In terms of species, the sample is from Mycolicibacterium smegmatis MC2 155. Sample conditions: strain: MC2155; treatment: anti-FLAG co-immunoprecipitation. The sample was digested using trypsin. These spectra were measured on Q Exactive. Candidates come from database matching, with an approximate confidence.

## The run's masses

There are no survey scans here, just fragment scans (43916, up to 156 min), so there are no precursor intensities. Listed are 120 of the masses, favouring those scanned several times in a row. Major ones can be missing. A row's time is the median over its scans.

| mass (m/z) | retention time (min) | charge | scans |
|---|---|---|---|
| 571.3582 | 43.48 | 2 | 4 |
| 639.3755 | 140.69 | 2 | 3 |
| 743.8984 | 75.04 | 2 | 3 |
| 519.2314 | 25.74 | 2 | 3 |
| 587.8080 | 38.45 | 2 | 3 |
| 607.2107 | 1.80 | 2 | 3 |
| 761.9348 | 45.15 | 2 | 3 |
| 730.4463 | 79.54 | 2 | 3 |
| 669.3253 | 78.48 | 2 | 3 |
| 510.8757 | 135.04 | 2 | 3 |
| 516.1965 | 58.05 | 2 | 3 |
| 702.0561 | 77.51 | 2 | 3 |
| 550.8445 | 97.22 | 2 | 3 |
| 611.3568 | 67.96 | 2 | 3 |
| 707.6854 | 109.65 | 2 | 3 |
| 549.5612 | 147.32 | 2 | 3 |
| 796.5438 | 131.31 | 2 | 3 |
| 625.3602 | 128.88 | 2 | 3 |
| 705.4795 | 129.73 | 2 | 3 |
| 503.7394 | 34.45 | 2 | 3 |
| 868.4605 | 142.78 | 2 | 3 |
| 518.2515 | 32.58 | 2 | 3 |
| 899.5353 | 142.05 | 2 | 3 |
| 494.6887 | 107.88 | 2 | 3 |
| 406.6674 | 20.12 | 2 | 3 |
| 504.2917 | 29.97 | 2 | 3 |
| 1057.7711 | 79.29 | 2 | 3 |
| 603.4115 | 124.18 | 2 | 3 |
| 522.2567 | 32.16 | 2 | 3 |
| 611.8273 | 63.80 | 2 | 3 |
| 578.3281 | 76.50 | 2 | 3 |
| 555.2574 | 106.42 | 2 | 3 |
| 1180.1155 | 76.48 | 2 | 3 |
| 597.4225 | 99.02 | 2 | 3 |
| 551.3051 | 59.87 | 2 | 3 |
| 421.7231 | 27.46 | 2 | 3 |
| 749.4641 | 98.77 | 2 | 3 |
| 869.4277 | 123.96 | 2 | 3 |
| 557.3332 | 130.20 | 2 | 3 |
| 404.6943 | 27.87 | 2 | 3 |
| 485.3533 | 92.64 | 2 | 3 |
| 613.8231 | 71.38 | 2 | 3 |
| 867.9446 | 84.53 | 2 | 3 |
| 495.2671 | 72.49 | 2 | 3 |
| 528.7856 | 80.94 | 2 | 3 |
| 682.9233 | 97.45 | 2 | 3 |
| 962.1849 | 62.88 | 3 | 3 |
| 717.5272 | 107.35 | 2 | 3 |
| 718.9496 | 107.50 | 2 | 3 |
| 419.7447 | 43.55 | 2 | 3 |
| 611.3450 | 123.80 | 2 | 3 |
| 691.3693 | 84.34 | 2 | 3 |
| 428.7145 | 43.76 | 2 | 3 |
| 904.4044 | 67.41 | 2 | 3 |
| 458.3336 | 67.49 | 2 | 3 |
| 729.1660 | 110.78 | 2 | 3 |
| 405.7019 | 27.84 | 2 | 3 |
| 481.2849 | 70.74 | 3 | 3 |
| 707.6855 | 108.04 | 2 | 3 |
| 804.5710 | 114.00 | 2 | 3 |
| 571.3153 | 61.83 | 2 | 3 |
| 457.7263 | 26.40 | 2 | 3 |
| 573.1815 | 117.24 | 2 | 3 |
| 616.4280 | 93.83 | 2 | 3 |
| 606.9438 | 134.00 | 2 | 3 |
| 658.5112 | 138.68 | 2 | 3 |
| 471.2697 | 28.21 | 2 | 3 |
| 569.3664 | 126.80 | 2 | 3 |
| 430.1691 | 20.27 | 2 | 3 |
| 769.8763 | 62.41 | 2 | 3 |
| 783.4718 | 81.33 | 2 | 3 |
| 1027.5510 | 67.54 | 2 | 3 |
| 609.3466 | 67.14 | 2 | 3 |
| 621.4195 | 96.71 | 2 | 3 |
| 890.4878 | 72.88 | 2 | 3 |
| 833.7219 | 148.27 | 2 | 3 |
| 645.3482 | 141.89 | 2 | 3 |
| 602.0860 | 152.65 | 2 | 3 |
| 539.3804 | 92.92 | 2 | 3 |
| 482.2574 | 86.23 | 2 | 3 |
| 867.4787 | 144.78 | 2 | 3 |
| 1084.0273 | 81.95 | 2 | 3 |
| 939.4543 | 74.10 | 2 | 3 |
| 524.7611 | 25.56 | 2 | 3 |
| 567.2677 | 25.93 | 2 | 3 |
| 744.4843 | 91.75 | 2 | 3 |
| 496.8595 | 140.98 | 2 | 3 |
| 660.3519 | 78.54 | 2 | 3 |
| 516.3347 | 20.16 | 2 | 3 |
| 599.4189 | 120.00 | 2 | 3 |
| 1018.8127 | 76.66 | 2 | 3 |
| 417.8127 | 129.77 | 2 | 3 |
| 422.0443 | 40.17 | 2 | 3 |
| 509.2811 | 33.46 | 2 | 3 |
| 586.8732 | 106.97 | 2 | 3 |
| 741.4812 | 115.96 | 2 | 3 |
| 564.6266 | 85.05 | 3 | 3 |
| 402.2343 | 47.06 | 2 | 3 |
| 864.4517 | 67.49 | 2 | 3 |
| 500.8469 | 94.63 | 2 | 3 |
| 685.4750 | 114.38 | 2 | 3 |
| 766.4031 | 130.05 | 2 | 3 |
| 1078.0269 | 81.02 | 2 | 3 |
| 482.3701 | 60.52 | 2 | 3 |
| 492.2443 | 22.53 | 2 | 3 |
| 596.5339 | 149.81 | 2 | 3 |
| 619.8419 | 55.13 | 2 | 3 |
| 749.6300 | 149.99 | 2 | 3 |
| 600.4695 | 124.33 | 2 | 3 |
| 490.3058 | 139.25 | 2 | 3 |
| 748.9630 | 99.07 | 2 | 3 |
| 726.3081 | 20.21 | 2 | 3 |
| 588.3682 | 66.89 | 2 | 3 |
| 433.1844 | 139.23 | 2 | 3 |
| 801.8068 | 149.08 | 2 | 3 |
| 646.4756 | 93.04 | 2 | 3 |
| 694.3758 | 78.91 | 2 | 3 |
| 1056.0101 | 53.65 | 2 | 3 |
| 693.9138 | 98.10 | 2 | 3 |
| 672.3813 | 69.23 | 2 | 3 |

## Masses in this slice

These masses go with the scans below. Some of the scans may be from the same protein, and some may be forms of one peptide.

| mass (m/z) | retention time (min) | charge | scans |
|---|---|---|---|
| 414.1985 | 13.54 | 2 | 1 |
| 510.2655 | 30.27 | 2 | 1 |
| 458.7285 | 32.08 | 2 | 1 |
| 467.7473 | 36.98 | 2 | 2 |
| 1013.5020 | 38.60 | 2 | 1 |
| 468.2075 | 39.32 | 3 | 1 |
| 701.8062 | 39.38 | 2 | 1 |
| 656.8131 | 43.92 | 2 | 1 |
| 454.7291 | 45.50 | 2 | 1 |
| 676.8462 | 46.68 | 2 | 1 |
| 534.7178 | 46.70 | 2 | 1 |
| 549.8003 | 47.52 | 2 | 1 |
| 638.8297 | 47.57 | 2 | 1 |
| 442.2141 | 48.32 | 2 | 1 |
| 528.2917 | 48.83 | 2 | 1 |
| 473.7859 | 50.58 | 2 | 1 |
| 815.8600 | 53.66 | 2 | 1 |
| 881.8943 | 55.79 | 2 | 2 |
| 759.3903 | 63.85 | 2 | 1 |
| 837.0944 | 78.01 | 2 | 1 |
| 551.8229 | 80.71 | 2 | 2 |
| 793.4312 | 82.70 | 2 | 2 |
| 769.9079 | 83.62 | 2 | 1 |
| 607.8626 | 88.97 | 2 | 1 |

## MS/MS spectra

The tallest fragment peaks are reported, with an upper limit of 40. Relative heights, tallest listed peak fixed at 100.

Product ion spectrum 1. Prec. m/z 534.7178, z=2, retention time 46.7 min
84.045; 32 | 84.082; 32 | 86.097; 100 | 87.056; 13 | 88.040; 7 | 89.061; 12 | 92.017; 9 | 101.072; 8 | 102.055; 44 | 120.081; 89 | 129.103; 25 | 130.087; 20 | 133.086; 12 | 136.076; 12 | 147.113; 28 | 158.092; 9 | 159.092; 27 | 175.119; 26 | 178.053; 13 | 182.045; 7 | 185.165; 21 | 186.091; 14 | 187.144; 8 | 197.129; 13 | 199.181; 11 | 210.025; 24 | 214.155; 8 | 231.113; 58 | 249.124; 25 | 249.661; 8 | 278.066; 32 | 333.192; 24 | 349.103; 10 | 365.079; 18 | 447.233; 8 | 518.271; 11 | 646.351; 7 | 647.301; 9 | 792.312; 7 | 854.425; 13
Putative peptide: EFNDDDWK
Estimated confidence: fairly confident
Protein: CobQ/CobB/MinD/ParA nucleotide binding domain-containing protein (MSMEG_0067, A0QNJ7)
Assignments: 120.081 Imm-F | 102.055 a(1) | 84.082 Imm-K-NH3 | 84.045 Imm-E-H2O | 147.113 y(1) | 159.092 Imm-W | 249.124 a(2) | 129.103 y(1)-H2O | 333.192 y(2) | 130.087 y(1)-NH3 | 87.056 Imm-N | 88.040 Imm-D | 792.312 y(6)

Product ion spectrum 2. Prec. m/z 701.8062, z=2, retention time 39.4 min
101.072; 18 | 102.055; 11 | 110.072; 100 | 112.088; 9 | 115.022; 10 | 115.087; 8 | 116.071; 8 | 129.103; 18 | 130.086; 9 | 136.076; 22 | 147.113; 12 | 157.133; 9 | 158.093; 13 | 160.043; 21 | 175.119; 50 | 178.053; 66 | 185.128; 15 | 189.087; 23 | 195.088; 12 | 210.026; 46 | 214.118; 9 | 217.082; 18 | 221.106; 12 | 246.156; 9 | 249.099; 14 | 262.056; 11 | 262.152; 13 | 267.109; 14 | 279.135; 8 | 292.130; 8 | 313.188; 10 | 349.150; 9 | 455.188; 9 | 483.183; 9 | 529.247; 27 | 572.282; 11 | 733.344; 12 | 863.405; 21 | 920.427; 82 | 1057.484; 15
Putative peptide: SEEHGYQYYAR
Estimated confidence: confident
Protein: Conserved membrane protein (MSMEI_0310, I7G1K3)
Assignments: 110.072 Imm-H | 920.427 y(7) | 175.119 y(1) | 529.247 y(8)++ | 189.087 a(2) | 136.076 Imm-Y | 863.405 y(6) | 217.082 b(2) | 101.072 Imm-Q | 1057.484 y(8) | 267.109 internal-EH | 249.099 internal-EH-H2O | 158.093 y(1)-NH3 | 195.088 internal-HG | 102.055 Imm-E | 572.282 y(4) | 112.088 Imm-R-NH3 | 246.156 y(2) | 455.188 a(4) | 483.183 b(4) | 349.150 internal-GYQ | 292.130 internal-YQ

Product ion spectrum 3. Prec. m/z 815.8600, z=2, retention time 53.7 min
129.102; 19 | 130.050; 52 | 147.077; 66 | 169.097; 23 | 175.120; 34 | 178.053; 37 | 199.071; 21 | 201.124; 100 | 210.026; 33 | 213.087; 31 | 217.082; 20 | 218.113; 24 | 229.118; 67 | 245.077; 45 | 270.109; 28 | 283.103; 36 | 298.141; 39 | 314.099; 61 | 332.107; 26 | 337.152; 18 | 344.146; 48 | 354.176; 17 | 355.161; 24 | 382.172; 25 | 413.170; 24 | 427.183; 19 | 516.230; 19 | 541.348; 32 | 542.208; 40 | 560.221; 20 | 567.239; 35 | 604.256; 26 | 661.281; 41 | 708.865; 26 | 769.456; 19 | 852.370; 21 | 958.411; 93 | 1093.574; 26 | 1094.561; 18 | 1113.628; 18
Putative peptide: DLDESLPAEGPDSSAQ
Estimated confidence: confident
Protein: Uncharacterized protein (MSMEI_1224, I7F7Y9)
Assignments: 201.124 a(2) | 958.411 y(10) | 229.118 b(2) | 147.077 y(1) | 314.099 internal-DES-H2O | 130.050 y(1)-NH3 | 344.146 b(3) | 245.077 internal-DE | 661.281 y(7) | 542.208 b(5)-H2O | 298.141 internal-PAE | 567.239 internal-PAEGPD | 213.087 internal-PD | 270.109 internal-GPD | 604.256 y(6) | 332.107 internal-DES | 218.113 y(2) | 355.161 internal-PAEG | 169.097 internal-PA | 199.071 internal-ES-H2O | 560.221 b(5) | 217.082 internal-ES

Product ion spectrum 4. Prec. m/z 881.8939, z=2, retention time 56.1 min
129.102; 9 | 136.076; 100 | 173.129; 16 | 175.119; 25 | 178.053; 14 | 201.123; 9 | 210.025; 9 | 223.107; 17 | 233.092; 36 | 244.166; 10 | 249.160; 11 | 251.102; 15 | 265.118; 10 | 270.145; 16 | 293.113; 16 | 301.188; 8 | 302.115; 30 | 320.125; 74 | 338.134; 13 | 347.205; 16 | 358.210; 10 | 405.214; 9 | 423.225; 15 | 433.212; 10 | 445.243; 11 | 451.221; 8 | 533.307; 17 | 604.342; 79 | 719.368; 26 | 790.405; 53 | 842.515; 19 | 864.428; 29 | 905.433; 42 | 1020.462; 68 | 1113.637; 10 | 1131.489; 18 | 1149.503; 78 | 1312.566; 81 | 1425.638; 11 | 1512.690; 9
Putative peptide: YSSLYEDDADASVTAR
Estimated confidence: confident
Protein: Conserved membrane protein (MSMEI_0310, I7G1K3)
Assignments: 136.076 Imm-Y | 1312.566 y(12) | 604.342 y(6) | 1149.503 y(11) | 320.125 b(3)-H2O | 1020.462 y(10) | 790.405 y(8) | 905.433 y(9) | 233.092 b(2)-H2O | 719.368 y(7) | 175.119 y(1) | 1131.489 y(11)-H2O | 223.107 a(2) | 533.307 y(5) | 347.205 y(3) | 293.113 internal-YE | 173.129 internal-SL-CO | 251.102 b(2) | 423.225 a(4) | 338.134 b(3) | 1425.638 y(13) | 433.212 b(4)-H2O | 265.118 internal-YE-CO | 201.123 internal-SL | 1512.690 y(14) | 451.221 b(4)

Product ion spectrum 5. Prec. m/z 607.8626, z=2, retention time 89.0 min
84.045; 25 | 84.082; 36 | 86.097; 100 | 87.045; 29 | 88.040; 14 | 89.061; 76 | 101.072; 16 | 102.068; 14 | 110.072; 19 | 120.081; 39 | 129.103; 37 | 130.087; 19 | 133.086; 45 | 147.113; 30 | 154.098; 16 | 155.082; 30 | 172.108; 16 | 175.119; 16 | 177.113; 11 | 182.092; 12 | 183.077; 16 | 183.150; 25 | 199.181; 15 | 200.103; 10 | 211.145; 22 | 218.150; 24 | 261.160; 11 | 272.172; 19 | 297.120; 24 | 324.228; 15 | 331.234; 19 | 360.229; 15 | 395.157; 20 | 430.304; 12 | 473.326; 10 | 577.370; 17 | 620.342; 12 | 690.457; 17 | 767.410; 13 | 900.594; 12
Putative peptide: QADPLLFVLAK
Estimated confidence: confident
Protein: Propane 2-monooxygenase operon transcriptional activator MimR (mimR, A0QTU7)
Assignments: 86.097 Imm-L/I | 120.081 Imm-F | 129.103 y(1)-H2O | 84.082 Imm-K-NH3 | 147.113 y(1) | 84.045 Imm-Q-NH3 | 183.150 internal-PL-CO | 218.150 y(2) | 297.120 b(3)-H2O | 211.145 internal-PL | 395.157 b(4)-NH3 | 130.087 y(1)-NH3 | 331.234 y(3) | 577.370 y(5) | 690.457 y(6) | 101.072 a(1) | 172.108 a(2) | 183.077 b(2)-NH3 | 324.228 internal-PLL | 360.229 internal-LFV | 88.040 Imm-D | 767.410 b(7)-H2O | 182.092 b(2)-H2O | 430.304 y(4) | 900.594 y(8) | 620.342 b(6)-H2O | 261.160 internal-LF | 200.103 b(2)

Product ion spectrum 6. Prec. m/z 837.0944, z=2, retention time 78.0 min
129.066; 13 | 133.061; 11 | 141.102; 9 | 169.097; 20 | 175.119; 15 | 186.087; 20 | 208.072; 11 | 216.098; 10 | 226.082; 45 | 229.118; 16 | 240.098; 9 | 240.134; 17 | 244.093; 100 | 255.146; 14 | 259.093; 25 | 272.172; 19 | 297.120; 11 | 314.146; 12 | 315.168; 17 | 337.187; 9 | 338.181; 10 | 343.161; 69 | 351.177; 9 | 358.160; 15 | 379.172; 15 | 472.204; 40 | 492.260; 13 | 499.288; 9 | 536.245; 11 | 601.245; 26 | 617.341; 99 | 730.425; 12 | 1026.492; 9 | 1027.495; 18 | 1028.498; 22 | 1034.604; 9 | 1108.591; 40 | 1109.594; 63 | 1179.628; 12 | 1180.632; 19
Putative peptide: no confident match

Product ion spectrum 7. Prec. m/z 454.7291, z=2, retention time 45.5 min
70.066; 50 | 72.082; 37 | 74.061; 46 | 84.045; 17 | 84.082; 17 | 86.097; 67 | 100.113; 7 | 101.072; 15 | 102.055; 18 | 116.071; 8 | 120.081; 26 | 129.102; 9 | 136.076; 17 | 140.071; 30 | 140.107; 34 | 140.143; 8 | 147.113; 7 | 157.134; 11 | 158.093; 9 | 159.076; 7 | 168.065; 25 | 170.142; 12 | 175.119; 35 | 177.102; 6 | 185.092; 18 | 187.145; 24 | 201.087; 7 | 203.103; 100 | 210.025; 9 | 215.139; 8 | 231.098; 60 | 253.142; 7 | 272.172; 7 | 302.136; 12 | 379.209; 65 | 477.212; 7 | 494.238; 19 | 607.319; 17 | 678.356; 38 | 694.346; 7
Putative peptide: TEALDGFR
Estimated confidence: confident
Protein: Uncharacterized protein (MSMEI_1224, I7F7Y9)
Assignments: 203.103 a(2) | 86.097 Imm-L/I | 379.209 y(3) | 231.098 b(2) | 74.061 a(1) | 678.356 y(6) | 175.119 y(1) | 120.081 Imm-F | 494.238 y(4) | 102.055 Imm-E | 607.319 y(5) | 84.045 Imm-E-H2O | 302.136 b(3) | 158.093 y(1)-NH3 | 477.212 y(4)-NH3 | 201.087 internal-EA

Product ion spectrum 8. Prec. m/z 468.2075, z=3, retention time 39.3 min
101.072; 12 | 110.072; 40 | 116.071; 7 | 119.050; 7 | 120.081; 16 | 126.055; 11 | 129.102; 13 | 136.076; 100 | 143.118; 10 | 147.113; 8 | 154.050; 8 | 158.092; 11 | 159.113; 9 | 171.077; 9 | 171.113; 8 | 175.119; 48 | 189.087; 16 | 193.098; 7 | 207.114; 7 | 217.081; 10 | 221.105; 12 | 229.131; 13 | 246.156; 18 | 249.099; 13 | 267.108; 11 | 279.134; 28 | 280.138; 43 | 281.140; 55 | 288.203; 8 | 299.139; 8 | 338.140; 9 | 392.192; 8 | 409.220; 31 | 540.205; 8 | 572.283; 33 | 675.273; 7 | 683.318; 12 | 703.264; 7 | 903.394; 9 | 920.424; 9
The same neutral mass as scan 2, at another charge and at about the same time. The peaks in common include that scan's b(2), y(1), y(2), y(4) and y(7).
Putative peptide: SEEHGYQYYAR
Estimated confidence: confident
Protein: Conserved membrane protein (MSMEI_0310, I7G1K3)
Assignments: 136.076 Imm-Y | 175.119 y(1) | 110.072 Imm-H | 572.283 y(4) | 409.220 y(3) | 246.156 y(2) | 189.087 a(2) | 249.099 internal-EH-H2O | 229.131 y(2)-NH3 | 683.318 y(5)-NH3 | 101.072 Imm-Q | 158.092 y(1)-NH3 | 267.108 internal-EH | 217.081 b(2) | 920.424 y(7) | 903.394 y(7)-NH3 | 540.205 b(5) | 392.192 y(3)-NH3 | 703.264 b(6) | 675.273 a(6)

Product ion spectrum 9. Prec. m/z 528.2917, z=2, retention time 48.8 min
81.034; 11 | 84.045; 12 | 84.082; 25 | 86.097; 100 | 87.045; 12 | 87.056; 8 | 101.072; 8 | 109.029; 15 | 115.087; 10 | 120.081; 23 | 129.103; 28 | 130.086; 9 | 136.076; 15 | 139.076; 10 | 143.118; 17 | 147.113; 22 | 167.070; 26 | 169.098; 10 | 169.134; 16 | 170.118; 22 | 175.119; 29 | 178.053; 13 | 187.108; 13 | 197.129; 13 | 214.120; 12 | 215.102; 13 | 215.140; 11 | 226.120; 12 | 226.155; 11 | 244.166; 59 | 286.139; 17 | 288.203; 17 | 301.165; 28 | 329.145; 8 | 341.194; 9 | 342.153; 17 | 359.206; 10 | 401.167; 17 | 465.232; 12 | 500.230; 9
Putative peptide: GGVDVDAVVPK
Estimated confidence: fairly confident
Protein: Histidinol dehydrogenase (hisD, A0QX81)
Assignments: 244.166 y(2) | 129.103 y(1)-H2O | 84.082 Imm-K-NH3 | 147.113 y(1) | 214.120 b(3) | 226.155 y(2)-H2O | 130.086 y(1)-NH3 | 329.145 b(4) | 87.056 a(2)

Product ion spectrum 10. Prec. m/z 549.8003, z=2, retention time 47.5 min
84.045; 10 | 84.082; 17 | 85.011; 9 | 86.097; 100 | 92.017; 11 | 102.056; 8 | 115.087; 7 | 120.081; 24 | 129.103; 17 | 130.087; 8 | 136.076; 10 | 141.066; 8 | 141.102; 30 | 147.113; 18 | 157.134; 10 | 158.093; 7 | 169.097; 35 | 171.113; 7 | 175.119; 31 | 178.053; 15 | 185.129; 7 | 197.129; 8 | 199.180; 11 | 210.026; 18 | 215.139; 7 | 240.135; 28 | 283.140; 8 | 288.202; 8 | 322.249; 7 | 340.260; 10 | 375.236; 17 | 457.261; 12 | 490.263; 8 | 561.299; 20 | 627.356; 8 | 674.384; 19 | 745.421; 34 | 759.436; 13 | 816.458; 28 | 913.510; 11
Putative peptide: GGAPAALADSIR
Estimated confidence: confident
Protein: Probable monoacyl phosphatidylinositol tetramannoside-binding protein LpqW (MSMEG_5130, A0R2I8)
Assignments: 86.097 Imm-L/I | 169.097 internal-AP | 745.421 y(7) | 175.119 y(1) | 141.102 internal-AP-CO | 816.458 y(8) | 240.135 internal-APA | 561.299 y(5) | 674.384 y(6) | 375.236 y(3) | 457.261 y(9)++ | 913.510 y(9) | 157.134 internal-AL-CO | 288.202 y(2) | 490.263 y(4) | 283.140 b(4) | 185.129 internal-AL | 158.093 a(3)

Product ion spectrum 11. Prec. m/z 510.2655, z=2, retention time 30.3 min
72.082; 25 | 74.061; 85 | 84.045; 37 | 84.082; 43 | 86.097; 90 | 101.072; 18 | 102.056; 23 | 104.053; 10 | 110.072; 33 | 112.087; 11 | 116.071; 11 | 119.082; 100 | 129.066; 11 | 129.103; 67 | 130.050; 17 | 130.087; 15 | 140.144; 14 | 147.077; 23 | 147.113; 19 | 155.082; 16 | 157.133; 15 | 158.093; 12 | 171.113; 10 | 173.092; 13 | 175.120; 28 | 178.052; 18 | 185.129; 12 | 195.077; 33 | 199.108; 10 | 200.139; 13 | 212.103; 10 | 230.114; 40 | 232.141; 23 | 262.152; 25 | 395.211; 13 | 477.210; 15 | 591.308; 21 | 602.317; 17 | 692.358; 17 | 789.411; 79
Putative peptide: TQPTTVESR at M+1
Estimated confidence: confident
Protein: Carboxypeptidase DacB (dacB, A0R596)
Assignments: 74.061 a(1) | 789.411 y(7) | 230.114 b(2) | 84.045 Imm-E-H2O | 175.120 y(1) | 262.152 y(2) | 72.082 Imm-V | 102.056 Imm-E | 591.308 y(5) | 101.072 Imm-Q | 692.358 y(6) | 395.211 y(7)++ | 158.093 y(1)-NH3 | 112.087 Imm-R-NH3 | 212.103 b(2)-H2O

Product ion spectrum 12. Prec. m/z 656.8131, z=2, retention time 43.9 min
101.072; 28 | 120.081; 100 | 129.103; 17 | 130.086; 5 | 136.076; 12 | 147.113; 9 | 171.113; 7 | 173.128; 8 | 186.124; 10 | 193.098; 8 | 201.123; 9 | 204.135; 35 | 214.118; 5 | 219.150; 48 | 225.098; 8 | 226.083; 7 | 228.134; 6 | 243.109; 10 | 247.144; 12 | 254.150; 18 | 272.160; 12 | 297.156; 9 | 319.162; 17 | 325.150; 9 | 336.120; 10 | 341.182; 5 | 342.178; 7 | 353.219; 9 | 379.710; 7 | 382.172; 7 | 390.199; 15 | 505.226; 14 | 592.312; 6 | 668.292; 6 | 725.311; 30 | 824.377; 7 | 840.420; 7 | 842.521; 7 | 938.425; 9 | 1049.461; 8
Putative peptide: FVQNVGYDADGK
Estimated confidence: confident
Protein: Conserved membrane protein (MSMEI_0310, I7G1K3)
Assignments: 120.081 Imm-F | 219.150 a(2) | 204.135 y(2) | 725.311 y(7) | 101.072 Imm-Q | 319.162 y(3) | 129.103 y(1)-H2O | 390.199 y(4) | 505.226 y(5) | 136.076 Imm-Y | 247.144 b(2) | 243.109 internal-QN | 186.124 y(2)-H2O | 336.120 internal-GYD | 938.425 y(9) | 147.113 y(1) | 1049.461 y(10)-NH3 | 824.377 y(8) | 342.178 internal-VQN | 228.134 internal-VQ | 668.292 y(6) | 130.086 y(1)-NH3 | 214.118 internal-NV

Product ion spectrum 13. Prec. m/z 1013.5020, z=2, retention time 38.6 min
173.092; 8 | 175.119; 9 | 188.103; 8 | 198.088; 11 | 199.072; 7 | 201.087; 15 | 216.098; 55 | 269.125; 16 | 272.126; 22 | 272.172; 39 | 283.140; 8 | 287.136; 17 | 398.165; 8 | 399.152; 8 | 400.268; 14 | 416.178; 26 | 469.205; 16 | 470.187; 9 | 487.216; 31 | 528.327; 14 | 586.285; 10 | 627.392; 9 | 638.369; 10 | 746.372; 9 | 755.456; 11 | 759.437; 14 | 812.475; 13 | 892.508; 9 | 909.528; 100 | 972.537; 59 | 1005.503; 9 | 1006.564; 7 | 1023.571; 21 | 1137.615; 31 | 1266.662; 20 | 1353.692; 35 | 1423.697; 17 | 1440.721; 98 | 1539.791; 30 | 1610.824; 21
Putative peptide: NTAEAVSSENNPGGAVQKPR
Estimated confidence: confident
Protein: Conserved membrane protein (MSMEI_0310, I7G1K3)
Assignments: 909.528 y(9) | 1440.721 y(14) | 216.098 b(2) | 272.172 y(2) | 1353.692 y(13) | 487.216 b(5) | 1137.615 y(11) | 1539.791 y(15) | 416.178 b(4) | 272.126 internal-AEA | 1610.824 y(16) | 1023.571 y(10) | 1266.662 y(12) | 287.136 b(3) | 1423.697 y(14)-NH3 | 269.125 b(3)-H2O | 469.205 b(5)-H2O | 201.087 internal-AE | 400.268 y(3) | 528.327 y(4) | 812.475 y(8) | 198.088 b(2)-H2O | 755.456 y(7) | 586.285 b(6) | 470.187 b(5)-NH3 | 175.119 y(1) | 892.508 y(9)-NH3 | 627.392 y(5) | 399.152 b(4)-NH3 | 188.103 a(2) | 283.140 internal-PGGA | 398.165 b(4)-H2O | 173.092 internal-TA | 199.072 b(2)-NH3

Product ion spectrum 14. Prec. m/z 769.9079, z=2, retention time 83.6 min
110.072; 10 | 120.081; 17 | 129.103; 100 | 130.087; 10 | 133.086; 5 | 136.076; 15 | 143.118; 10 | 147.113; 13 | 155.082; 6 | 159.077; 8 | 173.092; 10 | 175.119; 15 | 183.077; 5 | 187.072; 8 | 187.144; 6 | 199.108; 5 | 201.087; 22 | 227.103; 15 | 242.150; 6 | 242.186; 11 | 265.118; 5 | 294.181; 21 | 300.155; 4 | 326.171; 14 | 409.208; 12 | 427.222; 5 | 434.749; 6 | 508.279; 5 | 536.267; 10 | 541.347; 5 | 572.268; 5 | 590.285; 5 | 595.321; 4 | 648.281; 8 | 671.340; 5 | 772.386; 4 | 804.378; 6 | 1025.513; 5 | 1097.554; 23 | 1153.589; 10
Putative peptide: EALKPEVTYVDFK
Estimated confidence: confident
Protein: Conserved membrane protein (MSMEI_0310, I7G1K3)
Assignments: 129.103 y(1)-H2O | 1097.554 y(9) | 201.087 b(2) | 294.181 y(2) | 120.081 Imm-F | 227.103 internal-PE | 136.076 Imm-Y | 326.171 b(6)-NH3++ | 147.113 y(1) | 409.208 y(3) | 242.186 internal-LK | 173.092 a(2) | 130.087 y(1)-NH3 | 508.279 y(4) | 183.077 b(2)-H2O | 427.222 y(7)-H2O++ | 199.108 internal-PE-CO | 265.118 internal-TY | 671.340 y(5) | 590.285 internal-PEVTY | 772.386 y(6)

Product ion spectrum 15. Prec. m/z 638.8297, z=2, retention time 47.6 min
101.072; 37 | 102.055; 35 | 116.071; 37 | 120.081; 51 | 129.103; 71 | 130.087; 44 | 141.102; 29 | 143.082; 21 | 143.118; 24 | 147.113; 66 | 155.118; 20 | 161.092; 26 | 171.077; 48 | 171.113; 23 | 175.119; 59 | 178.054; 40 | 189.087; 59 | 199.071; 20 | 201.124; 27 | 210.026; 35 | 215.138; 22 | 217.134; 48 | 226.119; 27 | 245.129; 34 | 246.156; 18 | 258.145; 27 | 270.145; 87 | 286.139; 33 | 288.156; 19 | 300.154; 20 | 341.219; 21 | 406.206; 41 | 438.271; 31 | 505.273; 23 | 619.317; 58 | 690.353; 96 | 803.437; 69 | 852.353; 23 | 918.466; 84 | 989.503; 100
Putative peptide: STVADLANVSGSR
Estimated confidence: confident
Protein: Probable cytosol aminopeptidase (pepA, A0R069)
Assignments: 989.503 y(10) | 690.353 y(7) | 270.145 b(3)-H2O | 918.466 y(9) | 803.437 y(8) | 189.087 b(2) | 175.119 y(1) | 619.317 y(6) | 171.077 b(2)-H2O | 406.206 y(4) | 286.139 internal-VAD | 201.124 internal-TV | 161.092 a(2) | 143.118 internal-VA-CO | 505.273 y(5) | 171.113 internal-VA | 300.154 internal-ADL | 288.156 b(3)

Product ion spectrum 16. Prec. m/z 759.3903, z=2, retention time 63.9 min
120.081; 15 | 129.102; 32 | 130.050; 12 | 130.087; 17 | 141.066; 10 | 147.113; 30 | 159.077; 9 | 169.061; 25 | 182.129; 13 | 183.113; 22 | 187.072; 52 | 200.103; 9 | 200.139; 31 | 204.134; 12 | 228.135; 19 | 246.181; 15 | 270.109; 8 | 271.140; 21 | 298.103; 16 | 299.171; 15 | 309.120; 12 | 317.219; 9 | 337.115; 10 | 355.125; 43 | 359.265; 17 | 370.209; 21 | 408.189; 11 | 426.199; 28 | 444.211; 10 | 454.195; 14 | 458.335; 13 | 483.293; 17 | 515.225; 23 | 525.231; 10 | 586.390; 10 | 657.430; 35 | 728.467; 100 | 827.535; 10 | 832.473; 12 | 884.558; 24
Putative peptide: QVLTDAETDEVLGK
Estimated confidence: fairly confident
Protein: Integration host factor (mIHF, A0QWS8)
Assignments: 129.102 y(1)-H2O | 200.139 a(2) | 147.113 y(1) | 228.135 b(2) | 130.087 y(1)-NH3 | 204.134 y(2) | 317.219 y(3)

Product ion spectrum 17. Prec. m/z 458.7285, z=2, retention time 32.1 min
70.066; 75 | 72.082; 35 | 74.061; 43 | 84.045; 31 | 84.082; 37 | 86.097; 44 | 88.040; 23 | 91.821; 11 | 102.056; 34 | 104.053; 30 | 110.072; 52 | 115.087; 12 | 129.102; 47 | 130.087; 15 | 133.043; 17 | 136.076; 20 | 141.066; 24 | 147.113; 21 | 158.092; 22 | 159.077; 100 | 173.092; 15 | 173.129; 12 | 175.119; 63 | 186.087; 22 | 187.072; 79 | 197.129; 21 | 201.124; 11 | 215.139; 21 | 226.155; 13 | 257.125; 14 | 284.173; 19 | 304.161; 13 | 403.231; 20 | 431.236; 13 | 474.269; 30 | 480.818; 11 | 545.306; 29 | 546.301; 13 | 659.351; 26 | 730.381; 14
Putative peptide: DAANAAVER
Estimated confidence: confident
Protein: Uncharacterized protein (MSMEI_1224, I7F7Y9)
Assignments: 159.077 a(2) | 187.072 b(2) | 175.119 y(1) | 72.082 Imm-V | 102.056 Imm-E | 84.045 Imm-E-H2O | 474.269 y(4) | 545.306 y(5) | 659.351 y(6) | 88.040 a(1) | 158.092 y(1)-NH3 | 403.231 y(3) | 730.381 y(7) | 257.125 internal-AAN | 304.161 y(2)

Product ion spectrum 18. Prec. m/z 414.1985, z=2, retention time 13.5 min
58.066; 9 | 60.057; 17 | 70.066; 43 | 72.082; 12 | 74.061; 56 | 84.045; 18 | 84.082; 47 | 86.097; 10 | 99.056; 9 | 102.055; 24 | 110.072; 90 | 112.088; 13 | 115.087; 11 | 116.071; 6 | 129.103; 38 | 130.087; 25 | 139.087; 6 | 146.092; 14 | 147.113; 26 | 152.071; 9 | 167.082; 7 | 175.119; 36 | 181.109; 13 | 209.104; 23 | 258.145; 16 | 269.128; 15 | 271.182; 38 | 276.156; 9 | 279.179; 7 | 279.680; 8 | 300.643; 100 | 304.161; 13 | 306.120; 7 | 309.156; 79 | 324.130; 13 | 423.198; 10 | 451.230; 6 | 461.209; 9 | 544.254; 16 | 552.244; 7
Putative peptide: HADVEEK
Estimated confidence: confident
Protein: Uncharacterized oxidoreductase MSMEG_1603/MSMEI_1564 (MSMEG_1603, A0QSU4)
Assignments: 110.072 Imm-H | 84.082 Imm-K-NH3 | 129.103 y(1)-H2O | 147.113 y(1) | 130.087 y(1)-NH3 | 102.055 Imm-E | 209.104 b(2) | 84.045 Imm-E-H2O | 258.145 y(2)-H2O | 324.130 b(3) | 181.109 a(2) | 72.082 Imm-V | 423.198 b(4) | 276.156 y(2) | 552.244 b(5) | 306.120 b(3)-H2O

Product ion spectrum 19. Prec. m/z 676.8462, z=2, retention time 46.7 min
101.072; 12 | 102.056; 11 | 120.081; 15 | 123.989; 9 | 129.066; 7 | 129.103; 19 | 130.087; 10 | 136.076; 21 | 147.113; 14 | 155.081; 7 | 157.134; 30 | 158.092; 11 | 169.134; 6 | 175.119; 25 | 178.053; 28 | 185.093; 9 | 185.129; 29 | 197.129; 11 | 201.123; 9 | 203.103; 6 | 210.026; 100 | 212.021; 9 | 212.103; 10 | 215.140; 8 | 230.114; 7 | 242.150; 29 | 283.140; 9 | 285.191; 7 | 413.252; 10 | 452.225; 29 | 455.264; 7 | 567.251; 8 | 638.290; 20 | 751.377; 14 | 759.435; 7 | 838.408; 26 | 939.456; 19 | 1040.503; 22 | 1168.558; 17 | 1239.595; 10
Putative peptide: IAGATTSLADYNR
Estimated confidence: confident
Protein: Aspartyl/glutamyl-tRNA(Asn/Gln) amidotransferase subunit B (gatB, A0QUX1)
Assignments: 157.134 a(2) | 452.225 y(3) | 185.129 b(2) | 242.150 b(3) | 838.408 y(7) | 175.119 y(1) | 1040.503 y(9) | 136.076 Imm-Y | 638.290 y(5) | 939.456 y(8) | 1168.558 y(11) | 751.377 y(6) | 101.072 internal-AG-CO | 158.092 y(1)-NH3 | 212.103 internal-GAT-H2O | 1239.595 y(12) | 185.093 internal-TT-H2O | 201.123 internal-SL | 567.251 y(4) | 230.114 internal-GAT | 129.066 internal-AG | 203.103 internal-TT

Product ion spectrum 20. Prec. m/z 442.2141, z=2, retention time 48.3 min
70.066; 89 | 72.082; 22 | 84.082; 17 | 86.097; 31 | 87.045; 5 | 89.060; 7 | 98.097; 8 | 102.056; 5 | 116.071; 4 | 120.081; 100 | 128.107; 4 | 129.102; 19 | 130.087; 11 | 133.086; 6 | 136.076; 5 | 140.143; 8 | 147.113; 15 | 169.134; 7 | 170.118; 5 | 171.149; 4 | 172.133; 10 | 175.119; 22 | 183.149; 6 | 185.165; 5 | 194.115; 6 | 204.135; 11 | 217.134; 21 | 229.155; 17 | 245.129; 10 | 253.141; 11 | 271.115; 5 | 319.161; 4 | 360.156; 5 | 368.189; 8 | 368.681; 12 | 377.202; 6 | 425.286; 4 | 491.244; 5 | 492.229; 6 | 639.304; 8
Putative peptide: FPFDTEK
Estimated confidence: confident
Protein: Conserved membrane protein (MSMEI_0310, I7G1K3)
Assignments: 120.081 Imm-F | 70.066 Imm-P | 217.134 a(2) | 129.102 y(1)-H2O | 84.082 Imm-K-NH3 | 147.113 y(1) | 368.681 y(6)++ | 130.087 y(1)-NH3 | 245.129 b(2) | 639.304 y(5) | 377.202 y(3) | 492.229 y(4) | 102.056 Imm-E | 360.156 internal-PFD

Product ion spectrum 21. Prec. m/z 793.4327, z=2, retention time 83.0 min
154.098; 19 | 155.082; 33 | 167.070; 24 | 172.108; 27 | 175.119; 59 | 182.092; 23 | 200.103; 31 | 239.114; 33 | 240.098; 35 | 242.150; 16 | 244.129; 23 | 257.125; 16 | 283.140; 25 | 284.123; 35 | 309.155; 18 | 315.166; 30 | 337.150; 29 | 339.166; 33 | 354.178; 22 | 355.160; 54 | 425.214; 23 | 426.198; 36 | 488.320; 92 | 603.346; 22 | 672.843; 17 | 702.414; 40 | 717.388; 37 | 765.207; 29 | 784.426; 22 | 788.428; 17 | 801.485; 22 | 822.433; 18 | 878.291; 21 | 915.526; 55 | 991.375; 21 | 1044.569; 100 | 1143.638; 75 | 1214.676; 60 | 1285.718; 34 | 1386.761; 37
Putative peptide: QATAAVENVVDTIVR
Estimated confidence: confident
Protein: DNA-binding protein HupB (hup, Q9ZHC5)
Assignments: 1044.569 y(9) | 488.320 y(4) | 1143.638 y(10) | 1214.676 y(11) | 175.119 y(1) | 915.526 y(8) | 355.160 b(4)-NH3 | 702.414 y(6) | 1386.761 y(13) | 426.198 b(5)-NH3 | 284.123 b(3)-NH3 | 1285.718 y(12) | 200.103 b(2) | 315.166 internal-ATAA | 172.108 a(2) | 283.140 b(3)-H2O | 425.214 b(5)-H2O | 244.129 internal-ATA | 182.092 b(2)-H2O | 801.485 y(7) | 354.178 b(4)-H2O | 784.426 precursor-H2O++ | 603.346 y(5) | 242.150 internal-AAV

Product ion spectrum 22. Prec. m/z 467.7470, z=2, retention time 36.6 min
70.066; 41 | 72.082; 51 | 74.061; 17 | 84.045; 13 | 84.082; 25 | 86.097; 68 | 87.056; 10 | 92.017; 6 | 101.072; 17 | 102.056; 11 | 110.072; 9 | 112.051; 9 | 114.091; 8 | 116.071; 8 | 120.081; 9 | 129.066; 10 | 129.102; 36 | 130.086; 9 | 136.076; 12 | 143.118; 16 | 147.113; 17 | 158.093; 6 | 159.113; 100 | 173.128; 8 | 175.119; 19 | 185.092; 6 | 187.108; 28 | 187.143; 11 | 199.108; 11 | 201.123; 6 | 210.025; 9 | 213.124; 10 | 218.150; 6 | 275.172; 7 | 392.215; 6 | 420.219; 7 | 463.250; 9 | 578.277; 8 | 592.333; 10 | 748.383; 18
Putative peptide: SVGIDTSGAK
Estimated confidence: confident
Protein: Carboxypeptidase DacB (dacB, A0R596)
Assignments: 159.113 a(2) | 86.097 Imm-L/I | 72.082 Imm-V | 129.102 y(1)-H2O | 187.108 b(2) | 84.082 Imm-K-NH3 | 748.383 y(8) | 74.061 Imm-T | 147.113 y(1) | 101.072 internal-GA-CO | 129.066 internal-GA | 130.086 y(1)-NH3 | 463.250 y(5) | 578.277 y(6) | 275.172 y(3) | 218.150 y(2) | 201.123 y(2)-NH3

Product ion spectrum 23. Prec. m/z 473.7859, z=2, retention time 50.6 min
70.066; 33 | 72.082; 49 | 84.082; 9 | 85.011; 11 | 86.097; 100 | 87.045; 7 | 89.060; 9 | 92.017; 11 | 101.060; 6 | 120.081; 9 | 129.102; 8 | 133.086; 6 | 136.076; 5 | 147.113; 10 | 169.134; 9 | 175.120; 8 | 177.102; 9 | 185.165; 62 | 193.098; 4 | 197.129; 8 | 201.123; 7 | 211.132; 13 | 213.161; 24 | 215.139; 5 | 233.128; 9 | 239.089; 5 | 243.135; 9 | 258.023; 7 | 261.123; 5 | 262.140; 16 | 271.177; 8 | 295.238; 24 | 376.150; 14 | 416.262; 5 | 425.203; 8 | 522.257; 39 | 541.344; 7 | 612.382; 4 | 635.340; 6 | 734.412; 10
Putative peptide: VIVLPYDK
Estimated confidence: confident
Protein: CobQ/CobB/MinD/ParA nucleotide binding domain-containing protein (MSMEG_0067, A0QNJ7)
Assignments: 86.097 Imm-L/I | 185.165 a(2) | 72.082 Imm-V | 522.257 y(4) | 70.066 Imm-P | 213.161 b(2) | 262.140 y(2) | 376.150 internal-PYD | 147.113 y(1) | 734.412 y(6) | 84.082 Imm-K-NH3 | 233.128 internal-PY-CO | 129.102 y(1)-H2O | 425.203 y(3) | 635.340 y(5) | 136.076 Imm-Y | 261.123 internal-PY

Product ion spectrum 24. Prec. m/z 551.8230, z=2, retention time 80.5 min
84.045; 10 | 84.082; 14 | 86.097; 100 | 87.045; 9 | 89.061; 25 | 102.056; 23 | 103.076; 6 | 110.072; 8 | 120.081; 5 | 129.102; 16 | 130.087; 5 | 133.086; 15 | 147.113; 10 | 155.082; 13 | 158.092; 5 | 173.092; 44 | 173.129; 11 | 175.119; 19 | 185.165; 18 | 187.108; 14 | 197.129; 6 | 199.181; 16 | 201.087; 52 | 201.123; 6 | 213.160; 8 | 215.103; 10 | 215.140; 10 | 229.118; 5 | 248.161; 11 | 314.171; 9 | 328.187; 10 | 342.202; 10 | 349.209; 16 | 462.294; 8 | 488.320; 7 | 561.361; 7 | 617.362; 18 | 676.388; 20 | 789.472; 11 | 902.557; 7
Putative peptide: AELIDVLTTK
Estimated confidence: confident
Protein: DNA-binding protein HupB (hup, Q9ZHC5)
Assignments: 86.097 Imm-L/I | 201.087 b(2) | 173.092 a(2) | 102.056 Imm-E | 676.388 y(6) | 185.165 internal-VL-CO | 349.209 y(3) | 129.102 y(1)-H2O | 187.108 internal-DV-CO | 84.082 Imm-K-NH3 | 789.472 y(7) | 248.161 y(2) | 328.187 internal-IDV | 147.113 y(1) | 215.140 internal-LT | 215.103 internal-DV | 84.045 Imm-E-H2O | 342.202 internal-LID | 314.171 b(3) | 213.160 internal-VL | 462.294 y(4) | 561.361 y(5) | 902.557 y(8) | 197.129 internal-LT-H2O | 201.123 internal-ID-CO | 229.118 internal-ID | 130.087 y(1)-NH3

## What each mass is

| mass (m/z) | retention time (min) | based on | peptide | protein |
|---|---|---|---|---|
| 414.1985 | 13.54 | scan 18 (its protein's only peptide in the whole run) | HADVEEK | MSMEG_1603 (rests on one peptide) |
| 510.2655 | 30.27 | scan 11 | TQPTTVESR at M+1 | dacB |
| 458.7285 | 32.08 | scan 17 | DAANAAVER | Uncharacterized protein (I7F7Y9) |
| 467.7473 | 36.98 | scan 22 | SVGIDTSGAK | dacB |
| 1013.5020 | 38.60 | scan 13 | NTAEAVSSENNPGGAVQKPR | Conserved membrane protein (I7G1K3) |
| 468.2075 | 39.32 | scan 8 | SEEHGYQYYAR | Conserved membrane protein (I7G1K3) |
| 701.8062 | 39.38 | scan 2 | SEEHGYQYYAR | Conserved membrane protein (I7G1K3) |
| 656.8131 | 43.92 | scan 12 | FVQNVGYDADGK | Conserved membrane protein (I7G1K3) |
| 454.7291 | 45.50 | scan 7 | TEALDGFR | Uncharacterized protein (I7F7Y9) |
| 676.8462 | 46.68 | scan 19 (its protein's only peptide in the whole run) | IAGATTSLADYNR | gatB (rests on one peptide) |
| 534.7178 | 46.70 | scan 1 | EFNDDDWK | CobQ/CobB/MinD/ParA nucleotide binding domain-containing protein (A0QNJ7) |
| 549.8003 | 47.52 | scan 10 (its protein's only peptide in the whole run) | GGAPAALADSIR | MSMEG_5130 (rests on one peptide) |
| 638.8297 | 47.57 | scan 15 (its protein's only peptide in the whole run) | STVADLANVSGSR | pepA (rests on one peptide) |
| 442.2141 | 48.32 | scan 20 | FPFDTEK | Conserved membrane protein (I7G1K3) |
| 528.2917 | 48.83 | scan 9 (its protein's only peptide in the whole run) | GGVDVDAVVPK | hisD (rests on one peptide) |
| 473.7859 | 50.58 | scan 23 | VIVLPYDK | CobQ/CobB/MinD/ParA nucleotide binding domain-containing protein (A0QNJ7) |
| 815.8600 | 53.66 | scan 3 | DLDESLPAEGPDSSAQ | Uncharacterized protein (I7F7Y9) |
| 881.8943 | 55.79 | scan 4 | YSSLYEDDADASVTAR | Conserved membrane protein (I7G1K3) |
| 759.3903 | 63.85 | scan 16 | QVLTDAETDEVLGK | mIHF |
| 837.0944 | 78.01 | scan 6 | no label | - |
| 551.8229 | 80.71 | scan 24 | AELIDVLTTK | hup |
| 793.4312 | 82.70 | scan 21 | QATAAVENVVDTIVR | hup |
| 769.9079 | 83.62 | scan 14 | EALKPEVTYVDFK | Conserved membrane protein (I7G1K3) |
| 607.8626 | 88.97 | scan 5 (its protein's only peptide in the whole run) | QADPLLFVLAK | mimR (rests on one peptide) |

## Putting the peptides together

- Scans 1 and 23: 2 peptides of CobQ/CobB/MinD/ParA nucleotide binding domain-containing protein (MSMEG_0067, A0QNJ7). These scans cover residues 321-328 and 429-436 of its 474 residues.
- Scans 2, 4, 8, 12, 13, 14 and 20: 6 peptides of Conserved membrane protein (MSMEI_0310, I7G1K3). These scans cover residues 119-138, 160-166, 198-209, 216-231 and 269-292 of its 394 residues.
- Scans 3, 7 and 17: 3 peptides of Uncharacterized protein (MSMEI_1224, I7F7Y9). These scans cover residues 332-339, 381-389 and 440-455 of its 455 residues.
- Scans 11 and 22: 2 peptides of Carboxypeptidase DacB (dacB, A0R596). These scans cover residues 230-238 and 329-338 of its 460 residues.
- Scans 21 and 24: 2 peptides of DNA-binding protein HupB (hup, Q9ZHC5). These scans cover residues 4-13 and 20-34 of its 208 residues.